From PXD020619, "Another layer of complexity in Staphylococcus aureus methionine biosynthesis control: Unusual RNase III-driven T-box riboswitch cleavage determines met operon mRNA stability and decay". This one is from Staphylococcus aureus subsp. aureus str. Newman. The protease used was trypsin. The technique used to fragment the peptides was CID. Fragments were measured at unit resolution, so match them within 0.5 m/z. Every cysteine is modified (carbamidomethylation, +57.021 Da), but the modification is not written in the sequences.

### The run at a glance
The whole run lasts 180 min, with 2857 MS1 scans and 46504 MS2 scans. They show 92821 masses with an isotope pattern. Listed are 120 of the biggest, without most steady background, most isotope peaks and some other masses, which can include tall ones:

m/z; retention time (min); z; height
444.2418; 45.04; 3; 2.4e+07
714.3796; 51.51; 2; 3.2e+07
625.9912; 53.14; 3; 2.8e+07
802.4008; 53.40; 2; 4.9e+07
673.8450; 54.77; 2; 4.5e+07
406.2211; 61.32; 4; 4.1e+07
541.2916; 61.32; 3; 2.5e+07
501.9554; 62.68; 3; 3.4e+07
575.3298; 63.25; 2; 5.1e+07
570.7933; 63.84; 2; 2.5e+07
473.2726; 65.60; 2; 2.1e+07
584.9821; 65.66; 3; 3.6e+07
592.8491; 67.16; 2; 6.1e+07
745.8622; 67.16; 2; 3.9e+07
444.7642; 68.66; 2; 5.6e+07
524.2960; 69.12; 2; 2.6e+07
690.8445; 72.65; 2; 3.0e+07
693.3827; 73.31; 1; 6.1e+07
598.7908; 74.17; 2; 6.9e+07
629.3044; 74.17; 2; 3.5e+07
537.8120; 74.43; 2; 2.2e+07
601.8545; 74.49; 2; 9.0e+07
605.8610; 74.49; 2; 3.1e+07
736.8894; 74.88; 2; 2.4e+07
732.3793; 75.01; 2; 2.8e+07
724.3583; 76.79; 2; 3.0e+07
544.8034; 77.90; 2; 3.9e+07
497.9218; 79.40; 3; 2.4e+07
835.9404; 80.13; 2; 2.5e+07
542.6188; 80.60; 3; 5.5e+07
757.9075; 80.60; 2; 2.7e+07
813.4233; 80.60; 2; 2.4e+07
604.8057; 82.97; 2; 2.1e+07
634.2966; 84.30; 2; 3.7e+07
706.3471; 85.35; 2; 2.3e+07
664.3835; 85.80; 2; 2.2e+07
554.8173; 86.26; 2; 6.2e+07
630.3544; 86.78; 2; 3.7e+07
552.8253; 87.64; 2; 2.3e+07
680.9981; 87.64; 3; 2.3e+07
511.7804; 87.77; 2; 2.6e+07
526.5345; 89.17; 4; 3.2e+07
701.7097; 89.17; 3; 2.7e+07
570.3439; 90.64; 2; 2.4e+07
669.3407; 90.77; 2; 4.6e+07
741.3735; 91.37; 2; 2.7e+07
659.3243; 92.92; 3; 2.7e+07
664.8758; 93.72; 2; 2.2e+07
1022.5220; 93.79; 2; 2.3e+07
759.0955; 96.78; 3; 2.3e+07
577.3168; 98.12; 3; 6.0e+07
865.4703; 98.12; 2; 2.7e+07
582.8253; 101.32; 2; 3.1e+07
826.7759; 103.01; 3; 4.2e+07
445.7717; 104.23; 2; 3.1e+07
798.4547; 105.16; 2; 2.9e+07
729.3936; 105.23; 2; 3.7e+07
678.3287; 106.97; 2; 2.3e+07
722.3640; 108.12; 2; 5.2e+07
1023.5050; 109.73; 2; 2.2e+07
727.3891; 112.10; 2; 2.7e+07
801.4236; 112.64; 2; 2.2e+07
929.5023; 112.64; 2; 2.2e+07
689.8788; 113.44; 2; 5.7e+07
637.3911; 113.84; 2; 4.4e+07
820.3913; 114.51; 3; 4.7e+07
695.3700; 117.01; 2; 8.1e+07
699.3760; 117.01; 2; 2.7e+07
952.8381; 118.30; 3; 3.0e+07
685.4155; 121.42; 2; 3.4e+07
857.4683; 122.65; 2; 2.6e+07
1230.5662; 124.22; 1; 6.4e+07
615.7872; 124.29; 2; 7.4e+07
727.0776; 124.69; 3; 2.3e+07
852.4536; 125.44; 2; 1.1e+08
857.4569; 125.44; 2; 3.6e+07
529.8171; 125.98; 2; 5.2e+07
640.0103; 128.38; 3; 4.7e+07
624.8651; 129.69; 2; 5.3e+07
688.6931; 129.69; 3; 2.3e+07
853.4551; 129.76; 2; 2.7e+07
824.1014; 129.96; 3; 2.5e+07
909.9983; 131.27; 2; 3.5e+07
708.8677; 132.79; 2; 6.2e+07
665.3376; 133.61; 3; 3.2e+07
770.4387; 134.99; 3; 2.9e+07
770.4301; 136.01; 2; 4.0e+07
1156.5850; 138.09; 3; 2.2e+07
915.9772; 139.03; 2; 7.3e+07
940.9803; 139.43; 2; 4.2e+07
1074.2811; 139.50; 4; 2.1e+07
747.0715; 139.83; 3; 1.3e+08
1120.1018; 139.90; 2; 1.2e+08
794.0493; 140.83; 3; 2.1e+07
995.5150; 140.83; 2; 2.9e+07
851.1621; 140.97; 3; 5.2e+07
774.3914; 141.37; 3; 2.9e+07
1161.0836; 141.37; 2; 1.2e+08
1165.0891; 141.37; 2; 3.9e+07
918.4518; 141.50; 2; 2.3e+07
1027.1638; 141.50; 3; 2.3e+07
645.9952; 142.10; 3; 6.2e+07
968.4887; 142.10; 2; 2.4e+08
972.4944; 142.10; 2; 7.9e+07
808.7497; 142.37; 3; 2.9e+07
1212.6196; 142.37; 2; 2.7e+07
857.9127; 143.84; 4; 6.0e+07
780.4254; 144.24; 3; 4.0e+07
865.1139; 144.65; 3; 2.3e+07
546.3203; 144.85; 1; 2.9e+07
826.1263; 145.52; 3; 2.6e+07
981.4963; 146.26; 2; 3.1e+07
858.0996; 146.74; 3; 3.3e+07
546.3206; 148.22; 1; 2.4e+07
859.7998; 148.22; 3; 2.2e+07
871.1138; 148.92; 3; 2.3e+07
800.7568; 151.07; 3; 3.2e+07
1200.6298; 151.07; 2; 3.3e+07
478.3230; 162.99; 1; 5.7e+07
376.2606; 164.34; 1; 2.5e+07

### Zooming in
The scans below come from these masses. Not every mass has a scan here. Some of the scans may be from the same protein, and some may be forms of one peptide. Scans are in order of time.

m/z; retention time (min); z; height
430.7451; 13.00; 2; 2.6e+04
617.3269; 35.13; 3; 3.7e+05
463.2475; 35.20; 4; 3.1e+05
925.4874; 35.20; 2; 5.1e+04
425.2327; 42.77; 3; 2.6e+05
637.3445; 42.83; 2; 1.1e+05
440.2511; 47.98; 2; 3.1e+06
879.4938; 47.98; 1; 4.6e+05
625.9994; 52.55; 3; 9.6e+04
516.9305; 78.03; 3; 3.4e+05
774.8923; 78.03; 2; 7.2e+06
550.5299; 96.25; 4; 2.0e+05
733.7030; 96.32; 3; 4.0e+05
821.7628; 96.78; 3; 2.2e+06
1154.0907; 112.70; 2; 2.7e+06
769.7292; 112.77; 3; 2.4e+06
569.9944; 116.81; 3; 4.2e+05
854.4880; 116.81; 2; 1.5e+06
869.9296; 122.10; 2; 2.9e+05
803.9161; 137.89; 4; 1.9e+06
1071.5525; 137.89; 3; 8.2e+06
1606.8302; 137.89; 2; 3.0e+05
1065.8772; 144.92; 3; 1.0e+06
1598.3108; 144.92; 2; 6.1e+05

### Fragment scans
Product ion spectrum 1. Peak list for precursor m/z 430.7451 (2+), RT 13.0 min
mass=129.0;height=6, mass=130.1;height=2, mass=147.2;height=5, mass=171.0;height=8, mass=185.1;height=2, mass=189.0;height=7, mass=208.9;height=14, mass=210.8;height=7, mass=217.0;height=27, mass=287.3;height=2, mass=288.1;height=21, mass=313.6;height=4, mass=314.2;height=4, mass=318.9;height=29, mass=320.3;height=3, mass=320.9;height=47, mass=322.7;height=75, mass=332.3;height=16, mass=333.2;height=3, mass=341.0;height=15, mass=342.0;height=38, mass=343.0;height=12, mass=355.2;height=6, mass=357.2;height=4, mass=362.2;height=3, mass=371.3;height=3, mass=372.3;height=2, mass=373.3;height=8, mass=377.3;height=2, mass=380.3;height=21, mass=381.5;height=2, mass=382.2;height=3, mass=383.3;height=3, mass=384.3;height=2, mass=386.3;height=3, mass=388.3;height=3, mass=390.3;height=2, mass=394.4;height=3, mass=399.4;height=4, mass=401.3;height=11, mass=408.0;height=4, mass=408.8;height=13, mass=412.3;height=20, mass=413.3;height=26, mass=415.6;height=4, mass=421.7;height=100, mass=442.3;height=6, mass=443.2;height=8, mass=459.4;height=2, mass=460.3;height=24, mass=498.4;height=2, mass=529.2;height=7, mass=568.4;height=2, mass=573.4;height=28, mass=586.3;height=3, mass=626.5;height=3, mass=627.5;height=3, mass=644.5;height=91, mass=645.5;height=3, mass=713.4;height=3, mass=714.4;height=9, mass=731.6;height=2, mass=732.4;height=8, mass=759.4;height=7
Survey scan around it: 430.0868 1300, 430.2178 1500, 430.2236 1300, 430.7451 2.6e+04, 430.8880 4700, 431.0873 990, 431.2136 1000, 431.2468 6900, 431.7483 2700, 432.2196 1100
Putative IDs: {"TDALQGKK": 0.99}
Protein: Ketol-acid reductoisomerase (NADP(+)) (ilvC, A6QIQ2)
Annotation:
ion	m/z
y1+	147.2
a2+	189.0
b2+	217.0
b3+	288.1
y3-H2O+	314.2
y6++	322.7
y3+	332.3
a4+	373.3
y7++	380.3
b4+	401.3
parent-H2O++	421.7
y4-NH3+	443.2
y4+	460.3
b5+	529.2
y5+	573.4
b6+	586.3
y6+	644.5
y6+ isotope	645.5
b7+	714.4
y7+	759.4

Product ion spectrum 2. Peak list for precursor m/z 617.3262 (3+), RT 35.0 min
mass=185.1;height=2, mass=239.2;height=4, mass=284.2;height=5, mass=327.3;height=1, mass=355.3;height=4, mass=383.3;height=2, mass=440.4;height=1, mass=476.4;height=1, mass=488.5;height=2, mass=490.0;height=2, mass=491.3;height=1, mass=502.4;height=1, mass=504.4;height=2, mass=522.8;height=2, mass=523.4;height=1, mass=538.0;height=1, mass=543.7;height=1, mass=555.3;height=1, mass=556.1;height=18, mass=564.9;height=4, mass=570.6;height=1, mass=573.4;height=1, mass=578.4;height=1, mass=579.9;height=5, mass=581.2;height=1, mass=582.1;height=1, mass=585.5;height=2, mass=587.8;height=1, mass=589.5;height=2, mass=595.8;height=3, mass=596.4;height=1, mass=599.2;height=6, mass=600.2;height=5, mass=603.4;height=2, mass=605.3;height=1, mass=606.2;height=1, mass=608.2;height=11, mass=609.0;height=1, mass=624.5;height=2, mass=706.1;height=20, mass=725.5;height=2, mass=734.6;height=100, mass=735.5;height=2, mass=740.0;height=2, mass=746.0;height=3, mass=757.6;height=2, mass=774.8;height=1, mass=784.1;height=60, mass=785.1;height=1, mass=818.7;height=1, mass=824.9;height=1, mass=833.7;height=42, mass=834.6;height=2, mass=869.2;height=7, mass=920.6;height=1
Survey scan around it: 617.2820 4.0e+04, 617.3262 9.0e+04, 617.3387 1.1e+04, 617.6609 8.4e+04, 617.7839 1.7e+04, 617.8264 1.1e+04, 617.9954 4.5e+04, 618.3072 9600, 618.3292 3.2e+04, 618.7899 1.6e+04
Putative IDs: {"IAVVGYGSQGHAHAQNLK": 0.99}
Protein: Ketol-acid reductoisomerase (NADP(+)) (ilvC, A6QIQ2)
Annotation:
ion	m/z
b3+	284.2
a4+	355.3
b4+	383.3
y16+++	556.1
y17+++	579.9
y11++	595.8
b6+	603.4
y13++	706.1
y14-H2O++	725.5
y14++	734.6
y15++	784.1
y16++	833.7
y17++	869.2

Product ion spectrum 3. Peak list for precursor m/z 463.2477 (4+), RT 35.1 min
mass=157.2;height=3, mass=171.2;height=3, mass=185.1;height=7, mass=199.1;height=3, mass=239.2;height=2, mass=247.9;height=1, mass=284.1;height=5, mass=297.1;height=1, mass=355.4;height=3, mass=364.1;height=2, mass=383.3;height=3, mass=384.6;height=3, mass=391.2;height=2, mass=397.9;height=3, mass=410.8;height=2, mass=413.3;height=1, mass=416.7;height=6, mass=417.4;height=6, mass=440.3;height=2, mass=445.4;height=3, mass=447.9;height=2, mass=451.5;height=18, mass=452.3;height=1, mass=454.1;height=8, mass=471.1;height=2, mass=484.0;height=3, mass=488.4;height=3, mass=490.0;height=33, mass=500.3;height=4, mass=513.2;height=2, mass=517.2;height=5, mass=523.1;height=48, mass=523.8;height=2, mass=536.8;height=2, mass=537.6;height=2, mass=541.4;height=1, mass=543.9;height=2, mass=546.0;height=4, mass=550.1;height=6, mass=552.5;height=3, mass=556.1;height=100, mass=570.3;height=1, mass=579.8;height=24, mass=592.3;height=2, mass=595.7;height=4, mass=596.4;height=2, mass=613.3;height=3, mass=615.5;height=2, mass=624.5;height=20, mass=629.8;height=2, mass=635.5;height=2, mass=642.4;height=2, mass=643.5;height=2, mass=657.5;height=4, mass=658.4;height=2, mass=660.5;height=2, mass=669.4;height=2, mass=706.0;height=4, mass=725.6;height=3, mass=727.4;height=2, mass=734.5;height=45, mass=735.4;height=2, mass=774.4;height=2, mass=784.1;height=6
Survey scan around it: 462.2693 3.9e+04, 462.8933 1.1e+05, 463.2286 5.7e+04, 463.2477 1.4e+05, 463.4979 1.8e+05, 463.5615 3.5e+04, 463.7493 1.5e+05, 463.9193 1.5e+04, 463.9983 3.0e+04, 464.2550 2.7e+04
Same neutral mass as scan 2, at another charge and at about the same time. Recurring here: scan 2's b3+, b4+, y13++, y14++, y16+++ and y17+++.
Putative IDs: {"IAVVGYGSQGHAHAQNLK": 0.99}
Protein: Ketol-acid reductoisomerase (NADP(+)) (ilvC, A6QIQ2)
Annotation:
ion	m/z
a2+	157.2
b2+	185.1
b3+	284.1
b4+	383.3
y9++	488.4
y14+++	490.0
y15+++	523.1
y10++	552.5
y16+++	556.1
y17+++	579.8
y12++	624.5
b7+	660.5
y13++	706.0
y14++	734.5

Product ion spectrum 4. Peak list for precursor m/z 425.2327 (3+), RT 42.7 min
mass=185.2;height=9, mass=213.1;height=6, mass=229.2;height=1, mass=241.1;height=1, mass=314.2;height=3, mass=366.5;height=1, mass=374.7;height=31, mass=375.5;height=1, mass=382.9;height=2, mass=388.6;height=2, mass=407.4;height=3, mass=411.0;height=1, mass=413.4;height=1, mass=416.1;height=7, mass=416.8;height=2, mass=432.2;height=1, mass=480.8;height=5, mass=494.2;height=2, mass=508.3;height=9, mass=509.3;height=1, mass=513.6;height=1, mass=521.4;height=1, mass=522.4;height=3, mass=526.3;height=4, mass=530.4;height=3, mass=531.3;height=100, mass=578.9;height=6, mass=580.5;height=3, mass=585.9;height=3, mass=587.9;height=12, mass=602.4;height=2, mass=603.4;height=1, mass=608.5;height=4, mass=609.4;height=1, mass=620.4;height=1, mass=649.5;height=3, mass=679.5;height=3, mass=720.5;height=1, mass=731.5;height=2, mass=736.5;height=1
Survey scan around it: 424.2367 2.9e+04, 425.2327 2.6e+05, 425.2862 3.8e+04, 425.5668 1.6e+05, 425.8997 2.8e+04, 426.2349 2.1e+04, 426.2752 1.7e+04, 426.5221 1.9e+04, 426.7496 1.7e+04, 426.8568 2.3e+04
Putative IDs: {"VITPDVKENMK": 0.99}
Protein: Ketol-acid reductoisomerase (NADP(+)) (ilvC, A6QIQ2)
Annotation:
ion	m/z
a2+	185.2
b2+	213.1
b3+	314.2
y6++	374.7
y8++	480.8
b5-H2O+	508.3
b5-H2O+ isotope	509.3
b5+	526.3
y9++	531.3
y10++	587.9
y5+	649.5

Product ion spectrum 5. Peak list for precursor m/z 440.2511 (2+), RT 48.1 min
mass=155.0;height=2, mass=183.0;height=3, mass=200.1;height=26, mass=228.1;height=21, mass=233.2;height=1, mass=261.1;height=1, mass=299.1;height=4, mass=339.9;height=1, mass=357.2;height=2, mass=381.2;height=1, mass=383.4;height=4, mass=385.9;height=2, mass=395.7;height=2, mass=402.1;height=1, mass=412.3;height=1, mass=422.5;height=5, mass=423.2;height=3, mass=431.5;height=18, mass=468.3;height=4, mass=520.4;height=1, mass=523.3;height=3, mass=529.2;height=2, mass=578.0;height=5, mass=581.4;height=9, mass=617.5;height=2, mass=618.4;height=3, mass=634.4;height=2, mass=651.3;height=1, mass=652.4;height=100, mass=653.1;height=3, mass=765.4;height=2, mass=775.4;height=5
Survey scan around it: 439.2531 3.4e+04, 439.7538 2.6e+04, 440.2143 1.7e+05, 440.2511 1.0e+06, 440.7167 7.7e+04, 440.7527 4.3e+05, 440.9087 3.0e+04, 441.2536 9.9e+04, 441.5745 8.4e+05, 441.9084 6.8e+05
Putative IDs: {"NIALSYAK": 0.99}
Protein: Ketol-acid reductoisomerase (NADP(+)) (ilvC, A6QIQ2)
Annotation:
ion	m/z
a2+ or y2-H2O+	200.1
b2+	228.1
b3+	299.1
y3+	381.2
y7++	383.4
b4+	412.3
parent-H2O++	431.5
y4+	468.3
y5+	581.4
y6+	652.4

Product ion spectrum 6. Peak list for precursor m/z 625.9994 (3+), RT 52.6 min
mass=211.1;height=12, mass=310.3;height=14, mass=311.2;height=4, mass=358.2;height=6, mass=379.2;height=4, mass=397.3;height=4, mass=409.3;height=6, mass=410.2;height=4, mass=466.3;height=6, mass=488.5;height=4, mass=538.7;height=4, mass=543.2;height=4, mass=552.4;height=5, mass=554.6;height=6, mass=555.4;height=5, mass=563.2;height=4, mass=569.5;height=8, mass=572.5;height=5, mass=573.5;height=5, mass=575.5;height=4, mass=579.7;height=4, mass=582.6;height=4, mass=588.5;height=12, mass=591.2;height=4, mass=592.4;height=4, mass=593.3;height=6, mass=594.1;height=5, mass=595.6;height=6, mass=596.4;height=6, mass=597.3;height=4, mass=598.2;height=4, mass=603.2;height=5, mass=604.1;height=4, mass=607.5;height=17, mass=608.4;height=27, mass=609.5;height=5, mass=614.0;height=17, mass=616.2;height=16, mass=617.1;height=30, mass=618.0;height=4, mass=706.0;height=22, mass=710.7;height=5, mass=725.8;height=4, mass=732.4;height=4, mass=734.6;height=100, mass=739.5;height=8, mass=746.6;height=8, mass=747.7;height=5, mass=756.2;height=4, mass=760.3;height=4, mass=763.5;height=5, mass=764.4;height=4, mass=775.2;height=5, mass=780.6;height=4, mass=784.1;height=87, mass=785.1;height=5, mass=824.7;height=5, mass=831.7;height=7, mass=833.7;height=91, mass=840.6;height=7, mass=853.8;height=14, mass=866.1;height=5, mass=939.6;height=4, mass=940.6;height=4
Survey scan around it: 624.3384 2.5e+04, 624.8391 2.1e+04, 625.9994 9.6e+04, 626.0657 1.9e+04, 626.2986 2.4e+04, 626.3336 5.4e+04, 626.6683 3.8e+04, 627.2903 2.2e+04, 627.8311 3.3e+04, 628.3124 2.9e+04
Against scan 3, the neutral mass is about 26.01 Da heavier. Shared peaks include that scan's y10++, y13++ and y14++. Shifted by that mass: that scan's b2+ to 211.1, b3+ to 310.3, b4+ to 409.3.
Putative IDs: {"(+26)-IAVVGYGSQGHAHAQNLK": 0.85}
Protein: Ketol-acid reductoisomerase (NADP(+)) (ilvC, A6QIQ2)
Annotation:
ion	m/z
b2+	211.1
b3+	310.3
b4+	409.3
b5+	466.3
y10++	552.4
y13++	706.0
y14++	734.6
y15++	784.1
y16++	833.7

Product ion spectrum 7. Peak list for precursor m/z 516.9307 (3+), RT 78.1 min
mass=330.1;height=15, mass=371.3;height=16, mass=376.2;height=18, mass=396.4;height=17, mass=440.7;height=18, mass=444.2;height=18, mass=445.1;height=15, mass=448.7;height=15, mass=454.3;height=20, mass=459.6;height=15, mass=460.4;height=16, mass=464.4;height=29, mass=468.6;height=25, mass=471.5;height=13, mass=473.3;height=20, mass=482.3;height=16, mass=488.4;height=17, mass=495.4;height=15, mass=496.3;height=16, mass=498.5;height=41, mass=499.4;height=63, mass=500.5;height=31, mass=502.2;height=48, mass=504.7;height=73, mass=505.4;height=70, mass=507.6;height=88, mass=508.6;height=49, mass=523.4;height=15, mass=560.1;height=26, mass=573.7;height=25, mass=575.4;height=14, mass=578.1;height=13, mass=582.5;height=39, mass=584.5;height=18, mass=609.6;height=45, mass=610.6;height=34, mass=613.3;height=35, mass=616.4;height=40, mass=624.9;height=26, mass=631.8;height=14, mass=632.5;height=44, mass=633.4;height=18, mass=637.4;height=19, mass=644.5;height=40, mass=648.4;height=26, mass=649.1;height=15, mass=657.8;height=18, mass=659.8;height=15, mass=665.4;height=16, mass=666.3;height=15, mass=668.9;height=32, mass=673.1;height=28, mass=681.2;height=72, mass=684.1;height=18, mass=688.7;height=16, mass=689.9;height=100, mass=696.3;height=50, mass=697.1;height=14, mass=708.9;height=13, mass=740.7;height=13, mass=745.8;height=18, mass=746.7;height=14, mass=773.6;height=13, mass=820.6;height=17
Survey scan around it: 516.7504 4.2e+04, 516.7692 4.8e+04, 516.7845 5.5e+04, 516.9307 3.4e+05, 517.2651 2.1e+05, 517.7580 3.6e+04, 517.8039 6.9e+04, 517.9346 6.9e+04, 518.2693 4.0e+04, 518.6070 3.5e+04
Putative IDs: {"AVLTDIQNGNFSNR": 0.98}
Protein: Ketol-acid reductoisomerase (NADP(+)) (ilvC, A6QIQ2)
Annotation:
ion	m/z
b7++	371.3
y3+	376.2
y8++	468.6
y4+	523.4
b6+	613.3
y5+	637.4
y12++	689.9

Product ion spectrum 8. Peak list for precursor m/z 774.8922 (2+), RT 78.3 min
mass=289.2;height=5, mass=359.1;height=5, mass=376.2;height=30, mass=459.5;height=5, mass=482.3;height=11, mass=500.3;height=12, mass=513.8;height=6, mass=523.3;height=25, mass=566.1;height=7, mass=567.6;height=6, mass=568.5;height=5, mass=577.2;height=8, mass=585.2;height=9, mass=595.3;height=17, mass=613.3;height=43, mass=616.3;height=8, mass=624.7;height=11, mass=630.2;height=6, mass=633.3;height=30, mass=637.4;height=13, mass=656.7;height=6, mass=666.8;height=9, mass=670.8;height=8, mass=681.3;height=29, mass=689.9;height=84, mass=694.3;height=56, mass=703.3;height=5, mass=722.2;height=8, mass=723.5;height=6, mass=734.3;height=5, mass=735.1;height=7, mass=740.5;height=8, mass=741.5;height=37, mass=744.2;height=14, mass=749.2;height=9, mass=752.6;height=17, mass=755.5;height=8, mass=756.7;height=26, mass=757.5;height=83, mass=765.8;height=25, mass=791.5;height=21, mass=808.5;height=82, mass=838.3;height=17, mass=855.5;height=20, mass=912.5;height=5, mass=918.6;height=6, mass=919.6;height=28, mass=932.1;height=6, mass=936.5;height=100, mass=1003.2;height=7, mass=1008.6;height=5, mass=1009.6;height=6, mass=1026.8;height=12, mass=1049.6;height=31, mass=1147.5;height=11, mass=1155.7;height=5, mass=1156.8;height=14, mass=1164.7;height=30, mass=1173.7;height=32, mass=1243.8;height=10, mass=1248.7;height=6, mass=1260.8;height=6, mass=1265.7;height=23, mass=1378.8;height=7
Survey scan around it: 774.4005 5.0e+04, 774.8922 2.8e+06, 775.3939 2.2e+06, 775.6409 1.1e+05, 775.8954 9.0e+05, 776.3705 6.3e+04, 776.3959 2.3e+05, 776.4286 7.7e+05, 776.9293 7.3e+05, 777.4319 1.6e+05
The same neutral mass as scan 7, at another charge and at about the same time. Shared peaks include scan 7's b6+, y3+, y4+, y5+ and y12++.
Putative IDs: {"AVLTDIQNGNFSNR": 0.99}
Protein: Ketol-acid reductoisomerase (NADP(+)) (ilvC, A6QIQ2)
Annotation:
ion	m/z
y2+	289.2
y3+	376.2
b5-H2O+	482.3
b5+	500.3
y4+	523.3
b6-H2O+	595.3
b6+	613.3
y11++	633.3
y5+	637.4
y12++	689.9
y6+	694.3
b7-H2O+	723.5
b7+	741.5
parent-H2O++	765.8
y7-NH3+	791.5
y7+	808.5
b8+	855.5
b9+	912.5
y8-H2O+	918.6
y8-NH3+	919.6
y8+	936.5
b10-H2O+	1008.6
b10-NH3+	1009.6
y9+	1049.6
y10-NH3+	1147.5
b11-H2O+	1155.7
y10+	1164.7
b11+	1173.7
y11-NH3+	1248.7
b12+	1260.8
y11+	1265.7
y12+	1378.8

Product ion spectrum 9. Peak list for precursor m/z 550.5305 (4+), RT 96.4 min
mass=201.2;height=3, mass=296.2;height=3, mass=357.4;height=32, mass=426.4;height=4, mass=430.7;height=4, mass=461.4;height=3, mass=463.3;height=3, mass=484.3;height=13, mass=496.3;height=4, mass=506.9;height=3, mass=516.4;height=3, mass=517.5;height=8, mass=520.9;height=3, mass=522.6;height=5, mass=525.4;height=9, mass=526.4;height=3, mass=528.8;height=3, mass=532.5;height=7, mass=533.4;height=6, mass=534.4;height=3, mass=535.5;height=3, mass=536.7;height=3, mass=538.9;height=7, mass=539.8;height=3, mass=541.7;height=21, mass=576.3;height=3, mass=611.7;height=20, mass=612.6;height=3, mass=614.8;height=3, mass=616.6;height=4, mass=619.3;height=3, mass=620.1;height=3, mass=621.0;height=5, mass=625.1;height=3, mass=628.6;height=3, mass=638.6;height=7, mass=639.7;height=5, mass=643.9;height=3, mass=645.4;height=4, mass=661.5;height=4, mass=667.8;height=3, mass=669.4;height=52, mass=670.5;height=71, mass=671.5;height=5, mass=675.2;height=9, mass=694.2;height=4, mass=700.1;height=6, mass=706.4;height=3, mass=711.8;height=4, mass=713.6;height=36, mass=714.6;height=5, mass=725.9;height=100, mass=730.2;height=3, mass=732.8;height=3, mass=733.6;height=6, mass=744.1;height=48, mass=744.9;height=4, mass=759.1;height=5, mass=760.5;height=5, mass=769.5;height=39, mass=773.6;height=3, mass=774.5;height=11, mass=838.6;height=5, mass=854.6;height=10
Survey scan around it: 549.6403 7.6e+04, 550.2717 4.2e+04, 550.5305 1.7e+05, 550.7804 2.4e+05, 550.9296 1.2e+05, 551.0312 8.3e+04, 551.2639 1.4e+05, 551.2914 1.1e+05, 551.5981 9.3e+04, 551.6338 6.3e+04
Putative IDs: {"SFDKAKEDGFDVFPVAEAVK": 0.90}
Protein: Ketol-acid reductoisomerase (NADP(+)) (ilvC, A6QIQ2)
Annotation:
ion	m/z
y7++	357.4
b12++	670.5
y7+	713.6
y7+ isotope	714.6
b13++	744.1

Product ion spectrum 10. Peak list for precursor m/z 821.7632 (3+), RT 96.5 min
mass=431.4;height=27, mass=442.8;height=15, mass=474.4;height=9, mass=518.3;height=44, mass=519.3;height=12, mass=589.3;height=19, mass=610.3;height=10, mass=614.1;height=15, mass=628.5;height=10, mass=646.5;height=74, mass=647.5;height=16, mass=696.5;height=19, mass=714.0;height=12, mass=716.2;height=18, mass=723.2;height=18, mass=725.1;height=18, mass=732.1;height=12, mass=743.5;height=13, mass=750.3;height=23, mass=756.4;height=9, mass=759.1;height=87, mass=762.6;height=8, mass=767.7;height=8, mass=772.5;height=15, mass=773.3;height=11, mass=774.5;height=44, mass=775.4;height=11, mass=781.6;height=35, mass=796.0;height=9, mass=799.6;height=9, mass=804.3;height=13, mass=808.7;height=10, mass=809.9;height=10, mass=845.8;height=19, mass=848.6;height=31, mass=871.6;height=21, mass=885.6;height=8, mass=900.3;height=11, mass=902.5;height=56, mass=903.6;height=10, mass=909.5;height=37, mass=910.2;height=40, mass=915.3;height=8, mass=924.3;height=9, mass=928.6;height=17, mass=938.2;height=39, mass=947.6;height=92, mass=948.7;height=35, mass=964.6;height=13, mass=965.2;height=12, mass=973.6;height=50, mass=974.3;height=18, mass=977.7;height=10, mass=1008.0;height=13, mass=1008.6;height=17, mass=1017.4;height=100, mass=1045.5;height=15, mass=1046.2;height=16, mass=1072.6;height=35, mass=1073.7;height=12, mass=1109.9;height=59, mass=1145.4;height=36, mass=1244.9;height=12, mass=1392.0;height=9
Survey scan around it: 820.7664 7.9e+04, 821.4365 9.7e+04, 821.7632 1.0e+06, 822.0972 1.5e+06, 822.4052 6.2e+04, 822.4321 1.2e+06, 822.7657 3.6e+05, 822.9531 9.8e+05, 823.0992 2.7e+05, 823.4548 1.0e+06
Putative IDs: {"RTFVEGSAVPSLFGIQQGASGQAR": 0.99}
Protein: Ketol-acid reductoisomerase (NADP(+)) (ilvC, A6QIQ2)
Annotation:
ion	m/z
y4+	431.4
b9++	474.4
y5+	518.3
y5+ isotope	519.3
y6+	589.3
y12++	610.3
b12-H2O++	614.1
y7+	646.5
y7+ isotope	647.5
b13++	696.5
b14++	725.1
y8-H2O+	756.4
y15++	759.1
b15-H2O++	772.5
y8+	774.5
y8+ isotope	775.4
b15++	781.6
y16-H2O++	799.6
y16++	808.7
b16++	845.8
b8+	848.6
y9+	902.5
y9+ isotope	903.6
b17++	909.5
b18++	938.2
b9+	947.6
b9+ isotope	948.7
b19-H2O++	964.6
b19++	973.6
b20++	1017.4
b21++	1045.5
y11+	1072.6
y11+ isotope	1073.7
b22++	1109.9
b23++	1145.4

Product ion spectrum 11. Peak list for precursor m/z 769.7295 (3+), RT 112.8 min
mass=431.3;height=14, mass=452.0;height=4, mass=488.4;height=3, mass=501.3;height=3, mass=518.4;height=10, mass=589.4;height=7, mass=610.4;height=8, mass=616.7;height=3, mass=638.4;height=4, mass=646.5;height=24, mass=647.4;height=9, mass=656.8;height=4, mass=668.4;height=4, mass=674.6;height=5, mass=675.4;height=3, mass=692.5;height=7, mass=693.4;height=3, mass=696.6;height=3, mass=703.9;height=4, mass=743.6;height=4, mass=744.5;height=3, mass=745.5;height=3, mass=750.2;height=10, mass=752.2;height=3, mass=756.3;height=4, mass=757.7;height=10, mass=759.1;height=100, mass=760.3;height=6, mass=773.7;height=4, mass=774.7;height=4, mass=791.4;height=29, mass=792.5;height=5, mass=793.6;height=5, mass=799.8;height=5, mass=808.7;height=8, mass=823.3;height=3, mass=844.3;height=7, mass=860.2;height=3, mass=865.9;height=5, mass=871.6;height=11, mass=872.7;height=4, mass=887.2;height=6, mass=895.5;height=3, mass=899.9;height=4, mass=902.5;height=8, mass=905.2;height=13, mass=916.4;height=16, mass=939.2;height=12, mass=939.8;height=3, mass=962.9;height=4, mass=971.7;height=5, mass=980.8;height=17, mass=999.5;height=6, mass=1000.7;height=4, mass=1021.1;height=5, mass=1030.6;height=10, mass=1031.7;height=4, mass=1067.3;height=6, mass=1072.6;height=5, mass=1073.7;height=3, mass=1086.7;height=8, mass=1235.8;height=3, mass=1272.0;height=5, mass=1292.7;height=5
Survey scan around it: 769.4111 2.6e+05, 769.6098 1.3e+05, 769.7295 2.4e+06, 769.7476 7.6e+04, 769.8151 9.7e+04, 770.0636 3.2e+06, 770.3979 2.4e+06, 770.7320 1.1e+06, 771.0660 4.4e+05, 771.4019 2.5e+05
Against scan 10, the neutral mass is about 156.10 Da lighter. The peaks in common include that scan's y4+, y5+, y6+, y7+, y9+, y11+, y12++ and y15++. Shifted by that mass, divided by the ion's charge: scan 10's b8+ to 692.5 (b7+ here), b9+ to 791.4 (b8+ here), b19++ to 895.5 (b18++ here), b20++ to 939.2 (b19++ here).
Putative IDs: {"TFVEGSAVPSLFGIQQGASGQAR": 0.99}
Protein: Ketol-acid reductoisomerase (NADP(+)) (ilvC, A6QIQ2)
Annotation:
ion	m/z
y4+	431.3
y5-NH3+	501.3
y5+	518.4
y6+	589.4
y12++	610.4
y7+	646.5
y7+ isotope	647.4
b7+	692.5
b7+ isotope	693.4
y15++	759.1
b8+	791.4
b8+ isotope	792.5
b18++	895.5
y9+	902.5
y19++	916.4
b19++	939.2
y20++	980.8
y11+	1072.6
y11+ isotope	1073.7
b12+	1235.8
b13+	1292.7

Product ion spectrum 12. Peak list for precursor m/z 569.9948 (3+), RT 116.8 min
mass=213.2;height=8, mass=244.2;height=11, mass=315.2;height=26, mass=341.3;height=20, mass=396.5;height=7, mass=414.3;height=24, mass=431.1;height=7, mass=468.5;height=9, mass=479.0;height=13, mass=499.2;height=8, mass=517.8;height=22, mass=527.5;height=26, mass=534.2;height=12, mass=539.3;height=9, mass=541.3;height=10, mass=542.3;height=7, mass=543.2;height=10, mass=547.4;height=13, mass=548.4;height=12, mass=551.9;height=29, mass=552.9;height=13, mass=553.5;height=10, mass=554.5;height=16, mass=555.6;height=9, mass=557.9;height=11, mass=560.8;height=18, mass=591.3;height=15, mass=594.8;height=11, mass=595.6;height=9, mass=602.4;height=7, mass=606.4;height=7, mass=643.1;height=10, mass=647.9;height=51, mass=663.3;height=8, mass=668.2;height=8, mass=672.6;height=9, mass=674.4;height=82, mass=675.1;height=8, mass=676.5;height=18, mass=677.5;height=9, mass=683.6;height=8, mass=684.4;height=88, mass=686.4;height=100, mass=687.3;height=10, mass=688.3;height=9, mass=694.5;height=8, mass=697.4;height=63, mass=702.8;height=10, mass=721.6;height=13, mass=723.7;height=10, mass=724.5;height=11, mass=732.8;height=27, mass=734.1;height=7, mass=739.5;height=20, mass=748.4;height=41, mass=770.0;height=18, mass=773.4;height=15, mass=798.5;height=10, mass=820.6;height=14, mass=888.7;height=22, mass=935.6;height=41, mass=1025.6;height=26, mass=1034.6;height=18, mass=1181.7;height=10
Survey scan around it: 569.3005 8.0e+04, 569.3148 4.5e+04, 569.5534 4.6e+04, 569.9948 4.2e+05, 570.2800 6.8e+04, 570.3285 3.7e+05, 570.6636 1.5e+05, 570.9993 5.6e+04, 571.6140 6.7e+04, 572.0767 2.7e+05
Putative IDs: {"VIQPPADVDVFLVAPK": 0.99}
Protein: Ketol-acid reductoisomerase (NADP(+)) (ilvC, A6QIQ2)
Annotation:
ion	m/z
b2+	213.2
y2+	244.2
y3+	315.2
b3+	341.3
y4-H2O+	396.5
y4+	414.3
b9++	468.5
b10++	517.8
y5+	527.5
y10++	551.9
b11++	591.3
b6+	606.4
b12++	647.9
y6+	674.4
y13++	684.4
b13++	697.4
b7+	721.6
b14++	732.8
y14++	748.4
y7+	773.4
b8+	820.6
y8+	888.7
b9+	935.6
b10+	1034.6
b11+	1181.7

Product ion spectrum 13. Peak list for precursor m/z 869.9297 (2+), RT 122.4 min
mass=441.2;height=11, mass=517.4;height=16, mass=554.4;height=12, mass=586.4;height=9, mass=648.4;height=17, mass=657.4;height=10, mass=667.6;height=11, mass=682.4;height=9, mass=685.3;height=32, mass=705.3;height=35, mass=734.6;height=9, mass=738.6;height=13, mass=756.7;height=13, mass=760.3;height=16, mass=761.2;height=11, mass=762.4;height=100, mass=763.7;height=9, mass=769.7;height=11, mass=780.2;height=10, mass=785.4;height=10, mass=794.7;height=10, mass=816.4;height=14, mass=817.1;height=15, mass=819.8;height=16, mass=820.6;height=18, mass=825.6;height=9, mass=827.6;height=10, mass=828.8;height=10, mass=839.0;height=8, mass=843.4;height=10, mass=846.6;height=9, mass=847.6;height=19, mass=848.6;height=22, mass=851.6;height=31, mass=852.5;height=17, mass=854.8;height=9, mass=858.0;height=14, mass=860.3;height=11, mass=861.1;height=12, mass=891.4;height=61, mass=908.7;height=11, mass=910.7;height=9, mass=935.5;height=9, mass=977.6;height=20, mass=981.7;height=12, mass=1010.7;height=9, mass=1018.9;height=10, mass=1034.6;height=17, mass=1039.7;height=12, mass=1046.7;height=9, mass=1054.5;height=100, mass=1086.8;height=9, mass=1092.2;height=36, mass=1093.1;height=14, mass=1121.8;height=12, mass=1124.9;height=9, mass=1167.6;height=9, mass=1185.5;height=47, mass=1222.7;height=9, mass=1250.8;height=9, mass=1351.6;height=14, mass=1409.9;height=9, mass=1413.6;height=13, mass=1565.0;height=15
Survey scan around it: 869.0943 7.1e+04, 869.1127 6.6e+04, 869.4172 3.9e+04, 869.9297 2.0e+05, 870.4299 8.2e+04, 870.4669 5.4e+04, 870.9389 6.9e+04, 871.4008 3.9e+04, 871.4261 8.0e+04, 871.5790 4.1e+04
Putative IDs: {"LIVDLMYEGGMENVR": 0.99}
Protein: Ketol-acid reductoisomerase (NADP(+)) (ilvC, A6QIQ2)
Annotation:
ion	m/z
b4+	441.2
y4+	517.4
b5+	554.4
y5+	648.4
a6+	657.4
b6-H2O+	667.6
b6+	685.3
y6+	705.3
y7+	762.4
b7+	848.6
parent-H2O++	861.1
y8+	891.4
b8+	977.6
b9+	1034.6
y9+	1054.5
y10-H2O+	1167.6
y10+	1185.5
b11+	1222.7
b12+	1351.6
y12+	1413.6
b14+	1565.0

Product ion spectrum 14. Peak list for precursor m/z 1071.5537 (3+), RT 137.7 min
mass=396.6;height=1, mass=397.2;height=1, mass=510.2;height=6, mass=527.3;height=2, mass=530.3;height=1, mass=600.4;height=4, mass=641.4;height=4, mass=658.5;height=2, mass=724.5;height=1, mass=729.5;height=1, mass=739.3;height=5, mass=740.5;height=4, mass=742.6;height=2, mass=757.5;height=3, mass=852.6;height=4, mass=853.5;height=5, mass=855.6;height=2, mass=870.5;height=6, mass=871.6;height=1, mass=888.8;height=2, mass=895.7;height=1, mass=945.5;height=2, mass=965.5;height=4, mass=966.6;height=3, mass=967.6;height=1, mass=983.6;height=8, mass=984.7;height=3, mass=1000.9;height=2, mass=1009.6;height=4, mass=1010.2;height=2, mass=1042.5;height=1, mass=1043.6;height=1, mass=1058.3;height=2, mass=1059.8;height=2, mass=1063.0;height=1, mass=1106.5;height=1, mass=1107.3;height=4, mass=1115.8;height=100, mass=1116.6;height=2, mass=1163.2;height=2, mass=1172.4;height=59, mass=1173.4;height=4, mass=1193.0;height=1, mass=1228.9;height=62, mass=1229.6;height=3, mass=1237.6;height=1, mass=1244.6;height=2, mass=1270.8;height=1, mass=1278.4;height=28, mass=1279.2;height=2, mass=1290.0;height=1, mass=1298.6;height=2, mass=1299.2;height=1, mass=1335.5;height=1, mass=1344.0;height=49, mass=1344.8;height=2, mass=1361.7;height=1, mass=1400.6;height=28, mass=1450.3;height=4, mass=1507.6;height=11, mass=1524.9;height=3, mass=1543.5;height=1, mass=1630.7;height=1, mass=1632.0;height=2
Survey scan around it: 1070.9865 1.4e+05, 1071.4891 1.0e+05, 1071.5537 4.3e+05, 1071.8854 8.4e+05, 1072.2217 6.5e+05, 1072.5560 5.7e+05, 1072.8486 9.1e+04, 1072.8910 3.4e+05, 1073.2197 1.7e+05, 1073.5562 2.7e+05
Putative IDs: {"QADVIMVLLPDEIQGDVYKNEIEPNLEK": 0.90}
Protein: Ketol-acid reductoisomerase (NADP(+)) (ilvC, A6QIQ2)
Annotation:
ion	m/z
b5-NH3+	510.2
y5+	600.4
b6-NH3+	641.4
b6+	658.5
b7+	757.5
b8-NH3+	853.5
b8+	870.5
b8+ isotope	871.6
y15++	888.8
b9-H2O+	965.5
b9+	983.6
b9+ isotope	984.7
y17++	1009.6
y19++	1115.8
y20-H2O++	1163.2
y20++	1172.4
y21++	1228.9
y22++	1278.4
y23++	1344.0
y24++	1400.6
y26++	1507.6
b27-H2O++	1524.9

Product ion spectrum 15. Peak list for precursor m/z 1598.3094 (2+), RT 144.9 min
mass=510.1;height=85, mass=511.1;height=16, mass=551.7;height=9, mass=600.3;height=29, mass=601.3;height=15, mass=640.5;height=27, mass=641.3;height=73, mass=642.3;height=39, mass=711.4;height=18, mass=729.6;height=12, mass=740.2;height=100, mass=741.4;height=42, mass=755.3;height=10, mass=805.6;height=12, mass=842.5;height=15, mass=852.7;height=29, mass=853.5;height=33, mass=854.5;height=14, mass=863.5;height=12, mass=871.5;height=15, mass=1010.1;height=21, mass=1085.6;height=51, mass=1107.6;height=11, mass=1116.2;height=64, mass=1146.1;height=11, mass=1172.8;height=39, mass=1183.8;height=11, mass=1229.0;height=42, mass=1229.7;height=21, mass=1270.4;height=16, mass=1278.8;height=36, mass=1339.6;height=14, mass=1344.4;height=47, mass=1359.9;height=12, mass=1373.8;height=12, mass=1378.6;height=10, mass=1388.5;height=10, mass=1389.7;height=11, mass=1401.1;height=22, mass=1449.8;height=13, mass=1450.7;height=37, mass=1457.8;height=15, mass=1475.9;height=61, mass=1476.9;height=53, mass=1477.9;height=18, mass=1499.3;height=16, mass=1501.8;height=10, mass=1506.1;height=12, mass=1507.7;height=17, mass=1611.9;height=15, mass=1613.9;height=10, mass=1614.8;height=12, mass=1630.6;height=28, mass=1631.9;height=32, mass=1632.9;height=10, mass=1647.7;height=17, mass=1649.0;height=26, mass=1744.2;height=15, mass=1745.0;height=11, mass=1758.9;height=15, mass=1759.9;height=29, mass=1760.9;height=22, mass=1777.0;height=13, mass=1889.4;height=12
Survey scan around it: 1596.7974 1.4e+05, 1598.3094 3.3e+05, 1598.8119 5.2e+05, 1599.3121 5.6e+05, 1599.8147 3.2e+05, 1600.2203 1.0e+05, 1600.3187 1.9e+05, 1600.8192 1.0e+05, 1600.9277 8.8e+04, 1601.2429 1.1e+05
Compared with scan 14, this peptide measures about 17.04 Da lighter. Shared peaks include that scan's y5+ and y21++. Shifted by that mass: scan 14's b6+ to 641.3, b7+ to 740.2, b8+ to 853.5.
Putative IDs: {"(pyro)-QADVIMVLLPDEIQGDVYKNEIEPNLEK": 0.90}
Protein: Ketol-acid reductoisomerase (NADP(+)) (ilvC, A6QIQ2)
Annotation:
ion	m/z
b5+	510.1
b5+ isotope	511.1
y5+	600.3
y5+ isotope	601.3
b6+	641.3
b6+ isotope	642.3
y6-H2O+	711.4
y6+	729.6
b7+	740.2
b7+ isotope	741.4
y7+	842.5
b8+	853.5
b8+ isotope	854.5
y9+	1085.6
y21++	1229.0
y25++	1449.8
y12-H2O+	1457.8
y12+	1475.9
y12+ isotope	1476.9
y14+	1647.7
y15-NH3+	1758.9

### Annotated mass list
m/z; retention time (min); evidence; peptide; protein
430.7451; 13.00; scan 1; TDALQGKK; ilvC
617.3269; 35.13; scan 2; IAVVGYGSQGHAHAQNLK; ilvC
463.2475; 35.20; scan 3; IAVVGYGSQGHAHAQNLK; ilvC
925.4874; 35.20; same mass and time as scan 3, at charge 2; IAVVGYGSQGHAHAQNLK; ilvC
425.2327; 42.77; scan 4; VITPDVKENMK; ilvC
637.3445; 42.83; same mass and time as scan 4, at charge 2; VITPDVKENMK; ilvC
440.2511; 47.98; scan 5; NIALSYAK; ilvC
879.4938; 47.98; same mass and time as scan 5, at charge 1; NIALSYAK; ilvC
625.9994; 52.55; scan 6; (+26)-IAVVGYGSQGHAHAQNLK; ilvC
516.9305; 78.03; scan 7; AVLTDIQNGNFSNR; ilvC
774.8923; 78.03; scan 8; AVLTDIQNGNFSNR; ilvC
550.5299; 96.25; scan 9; SFDKAKEDGFDVFPVAEAVK; ilvC
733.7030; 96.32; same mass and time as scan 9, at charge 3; SFDKAKEDGFDVFPVAEAVK; ilvC
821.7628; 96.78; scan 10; RTFVEGSAVPSLFGIQQGASGQAR; ilvC
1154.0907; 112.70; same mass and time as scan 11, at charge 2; TFVEGSAVPSLFGIQQGASGQAR; ilvC
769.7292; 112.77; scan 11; TFVEGSAVPSLFGIQQGASGQAR; ilvC
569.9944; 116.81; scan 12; VIQPPADVDVFLVAPK; ilvC
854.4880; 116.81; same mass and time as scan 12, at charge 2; VIQPPADVDVFLVAPK; ilvC
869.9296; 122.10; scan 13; LIVDLMYEGGMENVR; ilvC
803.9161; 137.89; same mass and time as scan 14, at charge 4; QADVIMVLLPDEIQGDVYKNEIEPNLEK; ilvC
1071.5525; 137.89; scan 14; QADVIMVLLPDEIQGDVYKNEIEPNLEK; ilvC
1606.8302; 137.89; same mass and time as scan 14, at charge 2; QADVIMVLLPDEIQGDVYKNEIEPNLEK; ilvC
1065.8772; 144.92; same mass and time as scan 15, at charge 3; (pyro)-QADVIMVLLPDEIQGDVYKNEIEPNLEK; ilvC
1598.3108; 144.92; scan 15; (pyro)-QADVIMVLLPDEIQGDVYKNEIEPNLEK; ilvC

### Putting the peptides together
- Scans 1, 2, 3, 4, 5, 6, 7, 8, 9, 10, 11, 12, 13, 14 and 15: 11 peptides of Ketol-acid reductoisomerase (NADP(+)) (ilvC, A6QIQ2). These scans cover residues 12-37, 52-99, 115-130, 138-169, 233-247 and 265-289 of its 334 residues.